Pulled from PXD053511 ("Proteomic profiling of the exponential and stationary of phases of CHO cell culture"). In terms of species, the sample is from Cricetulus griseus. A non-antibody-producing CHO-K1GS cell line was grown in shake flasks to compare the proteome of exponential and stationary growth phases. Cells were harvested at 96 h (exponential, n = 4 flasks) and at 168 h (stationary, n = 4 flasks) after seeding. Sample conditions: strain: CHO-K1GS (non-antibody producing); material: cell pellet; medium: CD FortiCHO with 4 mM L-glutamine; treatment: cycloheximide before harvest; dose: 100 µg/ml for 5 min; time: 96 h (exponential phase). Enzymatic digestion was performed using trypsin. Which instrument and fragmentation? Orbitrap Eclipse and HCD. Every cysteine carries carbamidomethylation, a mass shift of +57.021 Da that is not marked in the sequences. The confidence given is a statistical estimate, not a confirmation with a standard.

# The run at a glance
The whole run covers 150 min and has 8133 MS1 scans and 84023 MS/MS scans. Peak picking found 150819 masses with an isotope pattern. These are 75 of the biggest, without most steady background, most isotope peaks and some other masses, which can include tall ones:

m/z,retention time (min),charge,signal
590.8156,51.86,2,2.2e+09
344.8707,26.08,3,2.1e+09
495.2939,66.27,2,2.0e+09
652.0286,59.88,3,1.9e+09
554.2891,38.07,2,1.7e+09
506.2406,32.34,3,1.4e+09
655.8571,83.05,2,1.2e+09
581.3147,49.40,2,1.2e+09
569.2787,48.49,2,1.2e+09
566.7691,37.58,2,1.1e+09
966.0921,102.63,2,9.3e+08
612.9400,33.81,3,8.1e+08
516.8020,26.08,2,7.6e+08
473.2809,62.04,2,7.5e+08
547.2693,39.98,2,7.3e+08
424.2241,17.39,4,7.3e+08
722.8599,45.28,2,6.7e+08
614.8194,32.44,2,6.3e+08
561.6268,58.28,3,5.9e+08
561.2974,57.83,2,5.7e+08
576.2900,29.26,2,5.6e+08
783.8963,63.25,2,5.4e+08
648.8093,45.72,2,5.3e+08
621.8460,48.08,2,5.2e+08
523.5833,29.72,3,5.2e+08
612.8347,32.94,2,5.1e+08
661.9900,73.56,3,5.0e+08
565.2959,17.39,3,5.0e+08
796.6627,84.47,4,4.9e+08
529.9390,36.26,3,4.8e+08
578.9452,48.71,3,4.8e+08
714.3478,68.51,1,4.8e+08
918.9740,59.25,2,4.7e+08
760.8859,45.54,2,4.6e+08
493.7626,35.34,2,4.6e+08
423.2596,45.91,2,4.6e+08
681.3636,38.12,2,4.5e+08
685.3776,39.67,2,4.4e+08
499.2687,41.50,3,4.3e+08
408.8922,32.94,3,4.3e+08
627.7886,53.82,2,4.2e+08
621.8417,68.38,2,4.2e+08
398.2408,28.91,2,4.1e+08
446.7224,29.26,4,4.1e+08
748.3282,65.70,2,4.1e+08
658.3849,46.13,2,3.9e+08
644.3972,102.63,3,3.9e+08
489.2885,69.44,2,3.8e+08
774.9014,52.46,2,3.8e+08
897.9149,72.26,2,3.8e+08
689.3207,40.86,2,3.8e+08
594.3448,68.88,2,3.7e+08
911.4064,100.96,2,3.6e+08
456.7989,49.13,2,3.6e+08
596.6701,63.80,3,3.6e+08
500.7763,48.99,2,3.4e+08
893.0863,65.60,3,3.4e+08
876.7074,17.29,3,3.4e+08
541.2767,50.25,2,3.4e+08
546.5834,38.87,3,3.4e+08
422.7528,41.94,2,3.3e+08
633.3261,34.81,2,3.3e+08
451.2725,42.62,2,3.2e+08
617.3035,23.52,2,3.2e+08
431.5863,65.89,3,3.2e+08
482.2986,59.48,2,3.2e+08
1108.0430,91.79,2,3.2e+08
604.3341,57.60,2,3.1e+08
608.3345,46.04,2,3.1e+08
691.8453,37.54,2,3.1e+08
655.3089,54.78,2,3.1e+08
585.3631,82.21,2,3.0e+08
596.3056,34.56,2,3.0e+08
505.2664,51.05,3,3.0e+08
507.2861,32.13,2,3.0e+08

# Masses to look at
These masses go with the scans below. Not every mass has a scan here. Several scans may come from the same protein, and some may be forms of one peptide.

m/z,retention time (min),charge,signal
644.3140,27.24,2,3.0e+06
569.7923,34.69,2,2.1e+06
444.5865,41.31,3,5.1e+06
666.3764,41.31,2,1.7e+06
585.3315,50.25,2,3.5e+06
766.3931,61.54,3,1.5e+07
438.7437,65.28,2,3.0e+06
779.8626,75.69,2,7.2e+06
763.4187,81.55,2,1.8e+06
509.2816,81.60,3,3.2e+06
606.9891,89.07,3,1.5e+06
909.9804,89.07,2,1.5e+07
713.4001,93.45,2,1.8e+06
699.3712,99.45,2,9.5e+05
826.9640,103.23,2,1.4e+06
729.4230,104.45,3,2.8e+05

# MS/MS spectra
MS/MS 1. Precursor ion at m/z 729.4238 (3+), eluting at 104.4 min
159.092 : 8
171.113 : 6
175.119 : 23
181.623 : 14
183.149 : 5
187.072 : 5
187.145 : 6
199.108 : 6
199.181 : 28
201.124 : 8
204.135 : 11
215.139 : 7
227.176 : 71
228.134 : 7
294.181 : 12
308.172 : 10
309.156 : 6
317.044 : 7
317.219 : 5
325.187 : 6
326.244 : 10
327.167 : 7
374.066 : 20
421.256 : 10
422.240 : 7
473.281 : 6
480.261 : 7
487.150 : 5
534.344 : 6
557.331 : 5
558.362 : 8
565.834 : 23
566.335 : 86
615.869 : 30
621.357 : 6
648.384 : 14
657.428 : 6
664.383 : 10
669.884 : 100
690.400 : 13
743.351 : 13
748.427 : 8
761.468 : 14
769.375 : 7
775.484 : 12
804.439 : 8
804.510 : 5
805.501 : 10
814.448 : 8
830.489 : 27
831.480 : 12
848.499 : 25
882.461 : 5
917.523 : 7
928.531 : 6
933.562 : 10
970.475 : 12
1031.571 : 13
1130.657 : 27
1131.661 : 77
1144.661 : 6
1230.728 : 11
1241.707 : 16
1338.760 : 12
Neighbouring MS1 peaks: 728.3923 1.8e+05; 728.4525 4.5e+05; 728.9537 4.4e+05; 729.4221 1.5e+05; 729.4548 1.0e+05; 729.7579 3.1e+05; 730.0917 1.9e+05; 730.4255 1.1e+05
Fragment matches: 159.092 imm W | 171.113 b2 | 294.181 y2 | 308.172 b3 | 325.187 internal-PLN | 421.256 b4 | 422.240 internal-PPLN | 473.281 b9^2 | 480.261 y3 | 534.344 b5 | 621.357 y10^2 | 648.384 b6 | 669.884 y11^2 | 690.400 y5 | 761.468 b7 | 804.439 y6 | 830.489 b8-18 | 831.480 b8-17 | 848.499 b8 | 917.523 y7 | 928.531 b9-17 | 1031.571 y8 | 1144.661 y9 | 1241.707 y10 | 1338.760 y11
Potential peptides:
1. VAHILNLSPPLNLNPLWFK, probability 0.99
Probably mixed in: ILVPTQFVGAIIGK/2 at m/z 728.45, with 204.135 y2 | 227.176 b2 | 317.219 y3 | 326.244 b3 | 558.362 y6 | 657.428 y7 | 1130.657 y11

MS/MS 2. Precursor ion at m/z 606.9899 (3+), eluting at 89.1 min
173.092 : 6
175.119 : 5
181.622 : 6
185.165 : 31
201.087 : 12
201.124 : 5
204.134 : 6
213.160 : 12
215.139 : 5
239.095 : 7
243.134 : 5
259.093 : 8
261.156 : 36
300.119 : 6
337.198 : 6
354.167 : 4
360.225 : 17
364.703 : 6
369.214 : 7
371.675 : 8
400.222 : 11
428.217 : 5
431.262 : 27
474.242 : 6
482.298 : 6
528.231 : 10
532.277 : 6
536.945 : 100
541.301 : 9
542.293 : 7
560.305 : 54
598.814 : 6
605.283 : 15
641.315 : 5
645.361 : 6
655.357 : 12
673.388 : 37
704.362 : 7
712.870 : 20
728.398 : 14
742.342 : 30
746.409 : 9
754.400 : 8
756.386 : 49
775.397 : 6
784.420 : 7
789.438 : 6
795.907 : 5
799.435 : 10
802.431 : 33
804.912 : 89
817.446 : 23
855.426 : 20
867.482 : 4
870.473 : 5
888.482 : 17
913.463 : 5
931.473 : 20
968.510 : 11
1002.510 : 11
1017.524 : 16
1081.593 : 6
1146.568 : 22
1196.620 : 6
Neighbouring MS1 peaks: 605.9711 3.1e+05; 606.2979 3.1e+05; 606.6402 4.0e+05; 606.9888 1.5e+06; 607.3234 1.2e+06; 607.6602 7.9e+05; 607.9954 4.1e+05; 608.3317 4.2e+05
Fragment matches: 173.092 internal-TA | 201.087 internal-AE | 204.134 y2 | 215.139 internal-TI | 243.134 internal-EI | 259.093 internal-EE | 261.156 y3 | 337.198 y7^2 | 360.225 y4 | 369.214 b4 | 431.262 y5 | 482.298 b5 | 532.277 internal-PGTIY | 536.945 y16^3 | 542.293 y6-18 | 560.305 y6 | 645.361 b6 | 673.388 y7 | 728.398 b7-18 | 746.409 b7 | 784.420 y8-18 | 795.907 y16-18^2 | 799.435 b8-18 | 802.431 y8 | 804.912 y16^2 | 817.446 b8 | 870.473 b9-18 | 888.482 b9 | 913.463 y9-18 | 931.473 y9 | 1002.510 y10 | 1017.524 b10 | 1146.568 b11
Potential peptides:
1. LPGTIYTAAEEIEAVGGK, probability 0.99
Probably mixed in: VLPSDLDLLLHMNNAR/3 at m/z 607.66, with 175.119 y1 | 213.160 b2 | 474.242 y4 | 605.283 y5 | 742.342 y6 | 855.426 y7 | 968.510 y8 | 1081.593 y9 | 1196.620 y10

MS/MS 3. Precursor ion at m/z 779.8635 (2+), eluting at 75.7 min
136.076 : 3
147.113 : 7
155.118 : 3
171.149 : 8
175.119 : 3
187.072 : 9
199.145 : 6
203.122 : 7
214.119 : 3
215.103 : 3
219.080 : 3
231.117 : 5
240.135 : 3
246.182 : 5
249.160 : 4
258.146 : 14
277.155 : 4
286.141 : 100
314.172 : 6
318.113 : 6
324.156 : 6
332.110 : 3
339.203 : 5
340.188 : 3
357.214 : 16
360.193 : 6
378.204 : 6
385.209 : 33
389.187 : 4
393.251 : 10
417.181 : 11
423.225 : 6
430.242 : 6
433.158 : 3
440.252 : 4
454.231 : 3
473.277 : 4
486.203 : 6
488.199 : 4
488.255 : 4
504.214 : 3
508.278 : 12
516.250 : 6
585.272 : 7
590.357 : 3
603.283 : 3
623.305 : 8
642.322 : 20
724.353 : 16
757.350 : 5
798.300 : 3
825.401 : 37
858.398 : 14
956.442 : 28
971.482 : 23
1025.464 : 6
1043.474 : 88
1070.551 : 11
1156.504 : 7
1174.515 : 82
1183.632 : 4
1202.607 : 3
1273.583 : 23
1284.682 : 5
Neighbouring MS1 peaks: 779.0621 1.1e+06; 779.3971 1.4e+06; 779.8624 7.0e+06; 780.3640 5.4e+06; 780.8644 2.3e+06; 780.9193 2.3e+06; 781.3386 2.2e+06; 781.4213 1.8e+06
Fragment matches: 147.113 y1 | 171.149 internal-VV-28 | 187.072 b2 | 199.145 internal-VV | 203.122 internal-VM-28 | 215.103 internal-DV | 219.080 internal-MS | 231.117 internal-VM | 246.182 y2 | 258.146 a3 | 286.141 b3 | 314.172 internal-DVV | 332.110 internal-TDD | 357.214 a4 | 385.209 b4 | 393.251 y3 | 433.158 internal-TTDD | 488.255 a5 | 508.278 y4 | 516.250 b5 | 585.272 b6-18 | 603.283 b6 | 623.305 y5 | 724.353 y6 | 825.401 y7 | 956.442 y8 | 1025.464 y9-18 | 1043.474 y9 | 1156.504 y10-18 | 1174.515 y10 | 1273.583 y11
Potential peptides:
1. ADVVMSMTTDDFVK, probability 0.99

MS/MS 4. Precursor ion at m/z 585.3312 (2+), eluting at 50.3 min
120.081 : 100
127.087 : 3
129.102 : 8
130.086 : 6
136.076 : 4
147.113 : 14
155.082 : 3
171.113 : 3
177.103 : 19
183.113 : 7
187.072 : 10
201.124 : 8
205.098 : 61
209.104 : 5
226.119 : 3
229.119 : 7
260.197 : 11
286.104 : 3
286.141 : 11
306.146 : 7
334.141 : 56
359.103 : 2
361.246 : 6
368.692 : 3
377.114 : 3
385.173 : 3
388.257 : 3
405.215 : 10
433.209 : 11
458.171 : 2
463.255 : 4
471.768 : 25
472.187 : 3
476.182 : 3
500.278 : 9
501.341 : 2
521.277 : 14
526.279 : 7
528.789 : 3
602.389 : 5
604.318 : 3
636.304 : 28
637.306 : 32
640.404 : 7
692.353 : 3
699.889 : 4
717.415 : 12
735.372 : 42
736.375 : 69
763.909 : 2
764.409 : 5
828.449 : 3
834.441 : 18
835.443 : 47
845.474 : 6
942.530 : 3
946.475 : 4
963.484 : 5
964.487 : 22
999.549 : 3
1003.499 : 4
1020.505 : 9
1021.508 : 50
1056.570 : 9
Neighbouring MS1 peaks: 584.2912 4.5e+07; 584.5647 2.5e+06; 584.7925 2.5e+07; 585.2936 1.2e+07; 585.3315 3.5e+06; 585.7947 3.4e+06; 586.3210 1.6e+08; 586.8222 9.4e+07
Fragment matches: 129.102 y1-18 | 130.086 y1-17 | 147.113 y1 | 171.113 b2 | 260.197 y2 | 388.257 y3 | 463.255 y8-17^2 | 471.768 y8^2 | 500.278 y9^2 | 501.341 y4 | 528.789 y10^2 | 602.389 y5 | 717.415 y6 | 828.449 y7-17 | 845.474 y7 | 942.530 y8 | 999.549 y9 | 1056.570 y10
Potential peptides:
1. LGGPQDTLQLK, probability 0.90

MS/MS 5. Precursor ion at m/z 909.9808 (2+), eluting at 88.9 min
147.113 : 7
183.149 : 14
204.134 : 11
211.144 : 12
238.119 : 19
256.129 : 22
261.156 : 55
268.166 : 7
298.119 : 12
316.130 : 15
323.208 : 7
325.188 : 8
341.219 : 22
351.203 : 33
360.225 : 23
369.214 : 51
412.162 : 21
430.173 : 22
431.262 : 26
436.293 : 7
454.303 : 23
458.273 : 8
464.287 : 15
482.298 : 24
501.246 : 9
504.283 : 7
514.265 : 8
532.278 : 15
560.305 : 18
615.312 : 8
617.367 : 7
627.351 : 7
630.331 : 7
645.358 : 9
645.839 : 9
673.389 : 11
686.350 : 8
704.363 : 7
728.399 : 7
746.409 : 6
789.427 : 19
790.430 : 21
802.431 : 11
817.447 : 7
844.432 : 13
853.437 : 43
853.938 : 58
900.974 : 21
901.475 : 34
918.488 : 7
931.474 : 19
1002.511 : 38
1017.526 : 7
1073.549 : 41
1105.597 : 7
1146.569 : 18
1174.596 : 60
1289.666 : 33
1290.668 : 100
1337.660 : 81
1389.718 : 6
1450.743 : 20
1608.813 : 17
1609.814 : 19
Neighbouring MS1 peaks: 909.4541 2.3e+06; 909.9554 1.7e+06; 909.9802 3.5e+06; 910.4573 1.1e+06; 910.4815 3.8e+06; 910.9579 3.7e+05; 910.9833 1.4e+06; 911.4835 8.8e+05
The same neutral mass as scan 2, in a different charge state and at about the same time. Shared peaks include scan 2's y3, y4, y5, y6, y7, y8, y9 and y10.
Fragment matches: 147.113 y1 | 183.149 a2 | 204.134 y2 | 211.144 b2 | 238.119 internal-PGT-18 | 256.129 internal-PGT | 261.156 y3 | 268.166 b3 | 341.219 a4 | 351.203 b4-18 | 360.225 y4 | 369.214 b4 | 431.262 y5 | 454.303 a5 | 464.287 b5-18 | 482.298 b5 | 532.278 internal-PGTIY | 560.305 y6 | 617.367 a6 | 627.351 b6-18 | 645.358 b6 | 673.389 y7 | 728.399 b7-18 | 746.409 b7 | 802.431 y8 | 817.447 b8 | 844.432 y17-18^2 | 853.437 y17^2 | 853.938 y17^2 isotope | 900.974 prec-18^2 | 901.475 prec-18^2 isotope | 931.474 y9 | 1002.511 y10 | 1017.526 b10 | 1073.549 y11 | 1146.569 b11 | 1174.596 y12 | 1337.660 y13 | 1450.743 y14 | 1608.813 y16 | 1609.814 y16 isotope
Potential peptides:
1. LPGTIYTAAEEIEAVGGK, probability 0.99
Probably mixed in: EWNVPFQQPSFPSVR/2 at m/z 909.45, with 316.130 b2 | 430.173 b3 | 458.273 y4 | 789.427 y7 | 1289.666 y11

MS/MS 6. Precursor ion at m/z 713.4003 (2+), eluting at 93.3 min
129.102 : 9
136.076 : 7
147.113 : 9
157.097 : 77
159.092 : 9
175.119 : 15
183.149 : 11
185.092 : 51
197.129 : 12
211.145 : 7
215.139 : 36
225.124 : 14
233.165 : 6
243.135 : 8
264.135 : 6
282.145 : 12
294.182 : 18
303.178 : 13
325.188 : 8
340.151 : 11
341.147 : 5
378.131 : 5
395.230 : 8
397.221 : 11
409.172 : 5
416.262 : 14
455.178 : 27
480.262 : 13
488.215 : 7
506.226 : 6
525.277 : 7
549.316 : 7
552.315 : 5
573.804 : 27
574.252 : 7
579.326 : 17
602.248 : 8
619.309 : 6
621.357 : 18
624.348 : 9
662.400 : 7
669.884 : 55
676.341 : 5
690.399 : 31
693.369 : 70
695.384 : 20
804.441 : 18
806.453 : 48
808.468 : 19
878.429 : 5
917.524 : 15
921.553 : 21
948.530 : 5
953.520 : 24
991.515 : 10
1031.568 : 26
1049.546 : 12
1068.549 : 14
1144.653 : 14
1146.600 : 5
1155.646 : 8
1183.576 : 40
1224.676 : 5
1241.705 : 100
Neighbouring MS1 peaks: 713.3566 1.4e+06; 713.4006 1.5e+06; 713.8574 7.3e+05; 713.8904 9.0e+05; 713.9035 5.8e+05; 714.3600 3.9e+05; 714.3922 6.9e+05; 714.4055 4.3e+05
Relative to scan 1, this peptide measures about 760.46 Da lighter. Recurring here: that scan's y5, y6, y7, y8, y9, y10, y10^2 and y11^2.
Fragment matches: 129.102 y1-18 | 147.113 y1 | 157.097 a2 | 159.092 imm W | 183.149 internal-PL-28 | 185.092 b2 | 211.145 internal-PL | 264.135 b3-18 | 282.145 b3 | 294.182 y2 | 325.188 internal-PLN | 395.230 b4 | 397.221 internal-PLW | 480.262 y3 | 552.315 internal-PLNLN | 621.357 y10^2 | 669.884 y11^2 | 690.399 y5 | 804.441 y6 | 917.524 y7 | 1031.568 y8 | 1144.653 y9 | 1224.676 y10-17 | 1241.705 y10
Potential peptides:
1. SPPLNLNPLWFK, probability 0.99

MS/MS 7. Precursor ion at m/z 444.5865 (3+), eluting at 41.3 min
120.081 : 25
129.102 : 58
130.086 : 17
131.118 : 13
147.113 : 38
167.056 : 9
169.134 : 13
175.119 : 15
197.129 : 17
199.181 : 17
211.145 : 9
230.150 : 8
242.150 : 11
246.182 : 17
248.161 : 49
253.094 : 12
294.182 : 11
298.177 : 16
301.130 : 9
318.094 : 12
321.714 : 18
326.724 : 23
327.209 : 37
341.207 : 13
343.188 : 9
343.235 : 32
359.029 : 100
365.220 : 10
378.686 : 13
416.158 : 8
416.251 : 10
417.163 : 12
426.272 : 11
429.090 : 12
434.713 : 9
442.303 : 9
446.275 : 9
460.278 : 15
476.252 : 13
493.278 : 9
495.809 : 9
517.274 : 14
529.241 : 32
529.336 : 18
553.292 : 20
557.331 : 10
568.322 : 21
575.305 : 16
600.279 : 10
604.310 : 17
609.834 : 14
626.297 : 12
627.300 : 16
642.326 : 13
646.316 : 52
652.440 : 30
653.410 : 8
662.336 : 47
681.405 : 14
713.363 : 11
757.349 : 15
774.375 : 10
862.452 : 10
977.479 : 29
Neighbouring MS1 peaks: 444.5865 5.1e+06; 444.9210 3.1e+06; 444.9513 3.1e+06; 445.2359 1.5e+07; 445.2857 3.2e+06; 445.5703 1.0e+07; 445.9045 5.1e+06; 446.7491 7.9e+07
Fragment matches: 129.102 y1-18 | 130.086 y1-17 | 147.113 y1 | 169.134 b3-18^2 | 199.181 a2 | 246.182 y2 | 318.094 internal-SDD | 417.163 internal-SDDV | 460.278 y4 | 529.336 a5 | 553.292 y10^2 | 557.331 b5 | 575.305 y5 | 609.834 y11^2 | 662.336 y6 | 862.452 y8 | 977.479 y9
Potential peptides:
1. ILKDSLSDDVVK, probability 0.99
Probably mixed in: LYHDIAQQAFK/3 at m/z 445.24, with 294.182 y2 | 365.220 y3 | 493.278 y4 | 529.241 b4 | 642.326 b5 | 713.363 b6

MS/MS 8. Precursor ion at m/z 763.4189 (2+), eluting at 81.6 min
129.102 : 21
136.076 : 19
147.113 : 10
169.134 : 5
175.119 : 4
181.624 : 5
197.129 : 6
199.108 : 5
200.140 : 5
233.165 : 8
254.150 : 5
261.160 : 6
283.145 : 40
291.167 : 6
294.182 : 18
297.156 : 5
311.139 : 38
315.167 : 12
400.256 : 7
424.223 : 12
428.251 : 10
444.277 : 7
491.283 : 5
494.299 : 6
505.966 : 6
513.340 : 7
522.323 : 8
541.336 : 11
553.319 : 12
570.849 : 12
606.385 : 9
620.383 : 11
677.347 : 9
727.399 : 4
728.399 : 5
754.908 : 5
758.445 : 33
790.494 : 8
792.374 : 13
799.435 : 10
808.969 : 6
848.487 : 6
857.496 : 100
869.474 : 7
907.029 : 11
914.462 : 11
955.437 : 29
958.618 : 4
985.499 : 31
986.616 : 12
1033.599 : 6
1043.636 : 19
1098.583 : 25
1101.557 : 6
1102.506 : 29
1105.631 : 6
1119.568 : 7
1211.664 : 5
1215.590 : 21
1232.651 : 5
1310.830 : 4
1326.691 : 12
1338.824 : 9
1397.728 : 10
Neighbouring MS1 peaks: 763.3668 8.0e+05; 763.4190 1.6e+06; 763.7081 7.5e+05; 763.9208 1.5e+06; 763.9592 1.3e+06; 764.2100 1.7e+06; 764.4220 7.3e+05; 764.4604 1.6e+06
Fragment matches: 129.102 y1-18 | 136.076 imm Y | 147.113 y1 | 200.140 b2 | 294.182 y2 | 297.156 b3-18 | 315.167 b3 | 400.256 a4 | 428.251 b4 | 494.299 y4 | 513.340 a5 | 541.336 b5 | 727.399 b7 | 728.399 y6 | 754.908 prec-17^2 | 799.435 y7 | 869.474 b9 | 914.462 y8 | 985.499 y9 | 1098.583 y10 | 1101.557 b11-18 | 1119.568 b11 | 1211.664 y11 | 1232.651 b12 | 1326.691 y12 | 1397.728 y13
Potential peptides:
1. KADIIADAAYSIFK, probability 0.99

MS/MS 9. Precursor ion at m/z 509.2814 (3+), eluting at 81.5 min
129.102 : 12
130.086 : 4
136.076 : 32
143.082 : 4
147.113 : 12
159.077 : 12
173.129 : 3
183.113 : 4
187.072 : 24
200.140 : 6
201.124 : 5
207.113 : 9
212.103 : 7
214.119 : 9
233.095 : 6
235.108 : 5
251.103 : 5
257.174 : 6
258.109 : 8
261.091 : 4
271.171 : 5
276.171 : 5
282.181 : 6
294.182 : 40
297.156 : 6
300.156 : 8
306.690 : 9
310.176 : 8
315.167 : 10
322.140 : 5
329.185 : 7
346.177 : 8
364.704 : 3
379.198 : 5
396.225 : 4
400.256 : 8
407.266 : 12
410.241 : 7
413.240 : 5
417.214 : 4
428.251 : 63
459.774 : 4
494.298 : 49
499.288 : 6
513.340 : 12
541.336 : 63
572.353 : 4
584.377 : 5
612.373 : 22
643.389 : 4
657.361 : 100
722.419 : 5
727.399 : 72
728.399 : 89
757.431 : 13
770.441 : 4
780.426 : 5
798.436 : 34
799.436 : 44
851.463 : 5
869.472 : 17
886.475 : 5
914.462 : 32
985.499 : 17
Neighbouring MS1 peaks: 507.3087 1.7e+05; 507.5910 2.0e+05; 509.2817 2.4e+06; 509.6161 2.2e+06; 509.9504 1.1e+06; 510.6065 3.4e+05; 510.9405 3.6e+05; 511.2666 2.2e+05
Same neutral mass as scan 8, at another charge and at about the same time. The peaks in common include that scan's b9, y1, y2, y4, y6, y7, y8 and y9.
Fragment matches: 129.102 y1-18 | 130.086 y1-17 | 136.076 imm Y | 143.082 internal-AA | 147.113 y1 | 159.077 internal-AD-28 | 173.129 internal-SI-28 | 183.113 b2-17 | 187.072 internal-AD | 200.140 b2 | 201.124 internal-SI | 207.113 internal-AY-28 | 235.108 internal-AY | 251.103 internal-YS | 258.109 internal-ADA | 271.171 b5^2 | 276.171 y2-18 | 294.182 y2 | 297.156 b3-18 | 300.156 internal-ADI | 306.690 b6^2 | 315.167 b3 | 322.140 internal-AYS | 329.185 y5^2 | 364.704 y6^2 | 400.256 a4 | 407.266 y3 | 410.241 b4-18 | 413.240 internal-ADII | 428.251 b4 | 494.298 y4 | 513.340 a5 | 541.336 b5 | 584.377 a6 | 612.373 b6 | 657.361 y5 | 727.399 b7 | 728.399 y6 | 770.441 a8 | 780.426 b8-18 | 798.436 b8 | 799.436 y7 | 851.463 b9-18 | 869.472 b9 | 914.462 y8 | 985.499 y9
Potential peptides:
1. KADIIADAAYSIFK, probability 0.99

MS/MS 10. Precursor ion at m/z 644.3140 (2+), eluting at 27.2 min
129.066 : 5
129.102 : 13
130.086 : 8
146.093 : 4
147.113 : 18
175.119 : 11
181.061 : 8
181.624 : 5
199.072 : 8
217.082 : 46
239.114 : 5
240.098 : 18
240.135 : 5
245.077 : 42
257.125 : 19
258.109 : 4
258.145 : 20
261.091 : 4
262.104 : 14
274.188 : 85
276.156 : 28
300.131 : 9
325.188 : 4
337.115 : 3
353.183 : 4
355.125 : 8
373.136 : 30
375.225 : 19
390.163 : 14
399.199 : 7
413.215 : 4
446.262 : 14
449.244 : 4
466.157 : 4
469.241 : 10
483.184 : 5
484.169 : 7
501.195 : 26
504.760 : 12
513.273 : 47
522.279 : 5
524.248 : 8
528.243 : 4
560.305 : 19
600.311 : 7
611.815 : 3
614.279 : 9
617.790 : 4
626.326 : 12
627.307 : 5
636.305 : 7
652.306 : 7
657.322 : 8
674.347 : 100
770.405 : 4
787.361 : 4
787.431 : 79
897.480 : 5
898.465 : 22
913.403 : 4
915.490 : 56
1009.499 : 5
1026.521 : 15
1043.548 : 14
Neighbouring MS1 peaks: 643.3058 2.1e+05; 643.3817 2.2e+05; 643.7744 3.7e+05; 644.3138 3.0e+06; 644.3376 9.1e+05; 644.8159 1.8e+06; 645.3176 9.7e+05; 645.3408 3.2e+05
Fragment matches: 129.102 y1-18 | 130.086 y1-17 | 147.113 y1 | 217.082 a2 | 240.098 internal-EQ-18 | 245.077 b2 | 257.125 internal-QQ | 258.109 internal-EQ | 258.145 y2-18 | 276.156 y2 | 300.131 internal-NNA | 355.125 b3-18 | 373.136 b3 | 375.225 y3 | 399.199 internal-NNAV | 413.215 internal-INNA | 446.262 y4 | 449.244 y8-18^2 | 483.184 b4-18 | 484.169 b4-17 | 501.195 b4 | 513.273 y9-18^2 | 522.279 y9^2 | 560.305 y5 | 614.279 b5 | 657.322 y6-17 | 674.347 y6 | 770.405 y7-17 | 787.431 y7 | 897.480 y8-18 | 898.465 y8-17 | 913.403 b8 | 915.490 y8 | 1026.521 y9-17 | 1043.548 y9
Potential peptides:
1. DEQQINNAVEK, probability 0.99

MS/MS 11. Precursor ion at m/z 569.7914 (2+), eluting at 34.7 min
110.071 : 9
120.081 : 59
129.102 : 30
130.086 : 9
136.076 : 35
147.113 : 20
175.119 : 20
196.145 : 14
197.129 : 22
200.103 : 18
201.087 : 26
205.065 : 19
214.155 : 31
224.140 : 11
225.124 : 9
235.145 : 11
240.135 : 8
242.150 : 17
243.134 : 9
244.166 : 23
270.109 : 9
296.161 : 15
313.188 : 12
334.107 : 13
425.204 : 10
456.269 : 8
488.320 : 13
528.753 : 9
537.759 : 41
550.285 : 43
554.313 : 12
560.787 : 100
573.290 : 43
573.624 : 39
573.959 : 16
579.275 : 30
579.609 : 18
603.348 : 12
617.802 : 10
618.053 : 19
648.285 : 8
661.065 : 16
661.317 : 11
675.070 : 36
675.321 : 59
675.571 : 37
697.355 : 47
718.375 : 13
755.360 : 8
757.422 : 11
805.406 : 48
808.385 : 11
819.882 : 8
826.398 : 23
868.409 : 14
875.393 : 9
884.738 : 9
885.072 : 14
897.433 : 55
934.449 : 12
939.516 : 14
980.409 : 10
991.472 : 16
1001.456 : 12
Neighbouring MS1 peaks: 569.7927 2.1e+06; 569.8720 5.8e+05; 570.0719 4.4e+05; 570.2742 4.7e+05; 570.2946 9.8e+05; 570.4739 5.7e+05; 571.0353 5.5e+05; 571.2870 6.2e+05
Fragment matches: 120.081 imm F | 129.102 y1-18 | 130.086 y1-17 | 147.113 y1 | 214.155 a2 | 224.140 b2-18 | 225.124 b2-17 | 242.150 b2 | 296.161 b3-17 | 313.188 b3 | 425.204 b4-17 | 550.285 y6 | 560.787 prec-18^2 | 697.355 y7 | 808.385 y8-18 | 826.398 y8 | 897.433 y9
Potential peptides:
1. QLAEFGSTSAK, probability 0.99

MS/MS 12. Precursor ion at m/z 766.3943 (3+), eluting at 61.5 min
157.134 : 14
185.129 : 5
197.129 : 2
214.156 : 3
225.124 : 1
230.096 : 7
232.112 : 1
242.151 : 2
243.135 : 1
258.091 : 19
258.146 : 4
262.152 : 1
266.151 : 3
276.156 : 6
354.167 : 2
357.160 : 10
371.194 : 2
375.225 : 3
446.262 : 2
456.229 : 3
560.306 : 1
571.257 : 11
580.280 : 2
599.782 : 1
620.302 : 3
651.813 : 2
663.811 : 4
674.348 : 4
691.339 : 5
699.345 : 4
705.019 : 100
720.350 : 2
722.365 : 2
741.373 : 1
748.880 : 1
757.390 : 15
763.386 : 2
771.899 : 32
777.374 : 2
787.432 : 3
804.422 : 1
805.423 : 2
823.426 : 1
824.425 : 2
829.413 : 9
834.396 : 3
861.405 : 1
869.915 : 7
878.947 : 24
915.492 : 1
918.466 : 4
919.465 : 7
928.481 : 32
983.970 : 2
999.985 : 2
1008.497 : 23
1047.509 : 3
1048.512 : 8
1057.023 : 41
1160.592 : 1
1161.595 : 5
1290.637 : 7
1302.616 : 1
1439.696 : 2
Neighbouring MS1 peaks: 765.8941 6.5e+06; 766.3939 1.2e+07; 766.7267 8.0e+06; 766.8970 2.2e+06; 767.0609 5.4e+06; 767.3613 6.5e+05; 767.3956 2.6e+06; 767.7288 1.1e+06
Relative to scan 10, this peptide measures about 1009.55 Da heavier. Shared peaks include scan 10's y2, y3, y4, y5, y6, y7 and y8.
Fragment matches: 157.134 a2 | 185.129 b2 | 230.096 internal-PC-28 | 258.091 internal-PC | 258.146 y2-18 | 276.156 y2 | 357.160 internal-PCV | 375.225 y3 | 446.262 y4 | 456.229 internal-PCVV | 560.306 y5 | 571.257 internal-PCVVD | 674.348 y6 | 705.019 y18^3 | 722.365 y12^2 | 763.386 y13-17^2 | 771.899 y13^2 | 787.432 y7 | 829.413 y14^2 | 878.947 y15^2 | 915.492 y8 | 928.481 y16^2 | 999.985 y17-17^2 | 1008.497 y17^2 | 1048.512 y18-17^2 | 1057.023 y18^2
Potential peptides:
1. ALPCVVDVRDEQQINNAVEK, probability 0.99
Probably mixed in: QLELENLATQESR/2 at m/z 765.89, with 242.151 b2 | 262.152 y2 | 371.194 b3 | 620.302 y5 | 691.339 y6 | 804.422 y7 | 918.466 y8 | 1047.509 y9 | 1160.592 y10

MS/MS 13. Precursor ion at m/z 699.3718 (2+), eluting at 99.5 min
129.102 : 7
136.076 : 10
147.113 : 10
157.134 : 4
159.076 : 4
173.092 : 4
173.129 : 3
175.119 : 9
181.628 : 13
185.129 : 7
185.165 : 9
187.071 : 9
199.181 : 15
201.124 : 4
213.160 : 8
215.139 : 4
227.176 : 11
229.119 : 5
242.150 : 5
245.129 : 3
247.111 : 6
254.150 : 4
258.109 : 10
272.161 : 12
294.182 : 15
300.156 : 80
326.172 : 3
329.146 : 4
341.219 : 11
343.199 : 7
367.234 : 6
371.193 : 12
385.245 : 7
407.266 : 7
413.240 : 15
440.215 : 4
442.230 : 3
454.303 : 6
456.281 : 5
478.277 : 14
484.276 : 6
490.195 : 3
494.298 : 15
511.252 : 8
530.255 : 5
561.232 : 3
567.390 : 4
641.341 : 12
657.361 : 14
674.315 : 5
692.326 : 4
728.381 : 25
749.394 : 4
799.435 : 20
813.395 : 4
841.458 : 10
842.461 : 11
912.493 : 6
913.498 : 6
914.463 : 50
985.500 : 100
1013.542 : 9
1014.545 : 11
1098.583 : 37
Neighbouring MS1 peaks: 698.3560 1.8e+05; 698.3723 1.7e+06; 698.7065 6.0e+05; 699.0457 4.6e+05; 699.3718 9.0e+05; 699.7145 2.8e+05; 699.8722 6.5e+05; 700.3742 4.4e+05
Relative to scan 9, this peptide measures about 128.09 Da lighter. Recurring here: that scan's y1, y2, y3, y4, y5, y7, y8 and y9. Shifted by that mass: scan 9's b3 to 187.071 (b2 here), b4 to 300.156 (b3 here), b5 to 413.240 (b4 here), b6 to 484.276 (b5 here).
Fragment matches: 129.102 y1-18 | 136.076 imm Y | 147.113 y1 | 157.134 internal-IA-28 | 159.076 a2 | 173.129 internal-SI-28 | 185.129 internal-IA | 187.071 b2 | 199.181 internal-II-28 | 201.124 internal-SI | 227.176 internal-II | 229.119 internal-DI | 258.109 internal-ADA | 272.161 a3 | 294.182 y2 | 300.156 b3 | 329.146 internal-ADAA | 371.193 internal-IADA | 385.245 a4 | 407.266 y3 | 413.240 b4 | 456.281 a5 | 484.276 b5 | 494.298 y4 | 511.252 internal-YSIF | 657.361 y5 | 799.435 y7 | 914.463 y8 | 985.500 y9 | 1098.583 y10
Potential peptides:
1. ADIIADAAYSIFK, probability 0.99

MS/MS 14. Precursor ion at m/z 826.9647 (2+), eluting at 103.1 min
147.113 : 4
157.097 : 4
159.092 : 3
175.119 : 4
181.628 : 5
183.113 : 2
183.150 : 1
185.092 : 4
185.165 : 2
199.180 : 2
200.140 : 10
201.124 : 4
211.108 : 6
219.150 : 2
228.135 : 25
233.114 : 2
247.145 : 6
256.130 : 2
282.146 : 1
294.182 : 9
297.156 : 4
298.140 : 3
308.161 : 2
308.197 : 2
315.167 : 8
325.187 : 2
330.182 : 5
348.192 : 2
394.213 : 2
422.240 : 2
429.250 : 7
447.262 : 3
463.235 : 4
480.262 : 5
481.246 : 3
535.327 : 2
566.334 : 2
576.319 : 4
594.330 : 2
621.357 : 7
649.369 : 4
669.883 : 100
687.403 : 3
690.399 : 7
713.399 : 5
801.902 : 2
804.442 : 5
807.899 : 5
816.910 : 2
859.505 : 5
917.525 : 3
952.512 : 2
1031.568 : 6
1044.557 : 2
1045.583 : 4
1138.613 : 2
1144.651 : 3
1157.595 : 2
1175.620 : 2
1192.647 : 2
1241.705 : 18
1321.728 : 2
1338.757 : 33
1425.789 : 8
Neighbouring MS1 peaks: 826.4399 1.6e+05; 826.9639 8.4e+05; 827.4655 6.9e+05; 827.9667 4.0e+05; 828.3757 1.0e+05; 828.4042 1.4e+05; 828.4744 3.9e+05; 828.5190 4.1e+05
Relative to scan 6, the neutral mass is about 227.13 Da heavier. Shared peaks include that scan's y5, y6, y7, y8, y9, y10, y10^2 and y11^2.
Fragment matches: 147.113 y1 | 157.097 internal-SP-28 | 159.092 imm W | 183.113 internal-LS-18 | 185.092 internal-SP | 200.140 a2 | 201.124 internal-LS | 211.108 b2-17 | 228.135 b2 | 282.146 internal-SPP | 294.182 y2 | 297.156 b3-18 | 298.140 b3-17 | 308.197 internal-PPL | 315.167 b3 | 325.187 internal-PLN | 394.213 b4-18 | 422.240 internal-PPLN | 463.235 y3-17 | 480.262 y3 | 535.327 internal-PPLNL | 576.319 y4-17 | 621.357 y10^2 | 649.369 internal-PPLNLN | 669.883 y11^2 | 690.399 y5 | 713.399 y12^2 | 804.442 y6 | 917.525 y7 | 1031.568 y8 | 1144.651 y9 | 1241.705 y10 | 1321.728 y11-17 | 1338.757 y11 | 1425.789 y12
Potential peptides:
1. NLSPPLNLNPLWFK, probability 0.99

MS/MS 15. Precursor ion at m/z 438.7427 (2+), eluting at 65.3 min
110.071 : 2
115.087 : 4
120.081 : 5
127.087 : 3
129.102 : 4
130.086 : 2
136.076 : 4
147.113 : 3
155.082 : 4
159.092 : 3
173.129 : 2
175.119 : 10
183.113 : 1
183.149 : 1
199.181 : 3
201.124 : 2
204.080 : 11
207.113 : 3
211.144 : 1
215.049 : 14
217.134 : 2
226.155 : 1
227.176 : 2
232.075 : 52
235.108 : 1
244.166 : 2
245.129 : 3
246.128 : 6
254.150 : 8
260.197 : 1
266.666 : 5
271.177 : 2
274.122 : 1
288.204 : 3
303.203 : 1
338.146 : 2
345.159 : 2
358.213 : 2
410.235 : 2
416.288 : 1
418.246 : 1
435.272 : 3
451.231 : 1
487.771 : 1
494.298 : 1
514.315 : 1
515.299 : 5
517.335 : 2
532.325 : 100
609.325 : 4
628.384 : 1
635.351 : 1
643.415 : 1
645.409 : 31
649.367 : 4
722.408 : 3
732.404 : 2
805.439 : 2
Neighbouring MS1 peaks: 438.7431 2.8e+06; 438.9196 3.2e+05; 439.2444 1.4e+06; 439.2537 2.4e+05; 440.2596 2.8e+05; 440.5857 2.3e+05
Fragment matches: 120.081 imm F | 175.119 y1 | 183.149 internal-IP-28 | 204.080 a2 | 211.144 internal-IP | 217.134 internal-PF-28 | 232.075 b2 | 245.129 internal-PF | 246.128 internal-CI-28 | 266.666 y4^2 | 271.177 y2-17 | 274.122 internal-CI | 288.204 y2 | 345.159 b3 | 358.213 internal-IPF | 418.246 y3-17 | 435.272 y3 | 514.315 y4-18 | 515.299 y4-17 | 532.325 y4 | 628.384 y5-17 | 645.409 y5 | 805.439 y6
Potential peptides:
1. ACIPFLR, probability 0.99

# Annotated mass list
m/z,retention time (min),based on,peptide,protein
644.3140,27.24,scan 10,DEQQINNAVEK,Hydroxysteroid dehydrogenase-like protein 2 (G3HPK0)
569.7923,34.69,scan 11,QLAEFGSTSAK,Decr2
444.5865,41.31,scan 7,ILKDSLSDDVVK,Hydroxysteroid dehydrogenase-like protein 2 (G3HPK0)
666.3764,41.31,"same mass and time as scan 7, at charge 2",ILKDSLSDDVVK,Hydroxysteroid dehydrogenase-like protein 2 (G3HPK0)
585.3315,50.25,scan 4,LGGPQDTLQLK,Decr2
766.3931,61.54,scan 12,ALPCVVDVRDEQQINNAVEK,Hydroxysteroid dehydrogenase-like protein 2 (G3HPK0)
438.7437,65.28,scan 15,ACIPFLR,Hydroxysteroid dehydrogenase-like protein 2 (G3HPK0)
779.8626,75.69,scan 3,ADVVMSMTTDDFVK,Hydroxysteroid dehydrogenase-like protein 2 (G3HPK0)
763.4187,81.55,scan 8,KADIIADAAYSIFK,Hydroxysteroid dehydrogenase-like protein 2 (G3HPK0)
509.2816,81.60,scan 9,KADIIADAAYSIFK,Hydroxysteroid dehydrogenase-like protein 2 (G3HPK0)
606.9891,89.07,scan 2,LPGTIYTAAEEIEAVGGK,Hydroxysteroid dehydrogenase-like protein 2 (G3HPK0)
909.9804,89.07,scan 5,LPGTIYTAAEEIEAVGGK,Hydroxysteroid dehydrogenase-like protein 2 (G3HPK0)
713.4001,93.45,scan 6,SPPLNLNPLWFK,Hydroxysteroid dehydrogenase-like protein 2 (G3HPK0)
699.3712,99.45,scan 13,ADIIADAAYSIFK,Hydroxysteroid dehydrogenase-like protein 2 (G3HPK0)
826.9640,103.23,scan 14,NLSPPLNLNPLWFK,Hydroxysteroid dehydrogenase-like protein 2 (G3HPK0)
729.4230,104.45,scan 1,VAHILNLSPPLNLNPLWFK,Hydroxysteroid dehydrogenase-like protein 2 (G3HPK0)

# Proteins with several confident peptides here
- Scans 1, 2, 3, 5, 6, 7, 8, 9, 10, 12, 13, 14 and 15: 11 peptides of Hydroxysteroid dehydrogenase-like protein 2 (I79_012714, G3HPK0). These scans cover residues 50-87, 135-141, 145-163, 220-233, 413-424 and 462-475 of its 515 residues.
- Scans 4 and 11: 2 peptides of Peroxisomal 2,4-dienoyl-CoA reductase [(3E)-enoyl-CoA-producing] (Decr2, A0A9J7KBN5). These scans cover residues 258-268 and 319-329 of its 330 residues.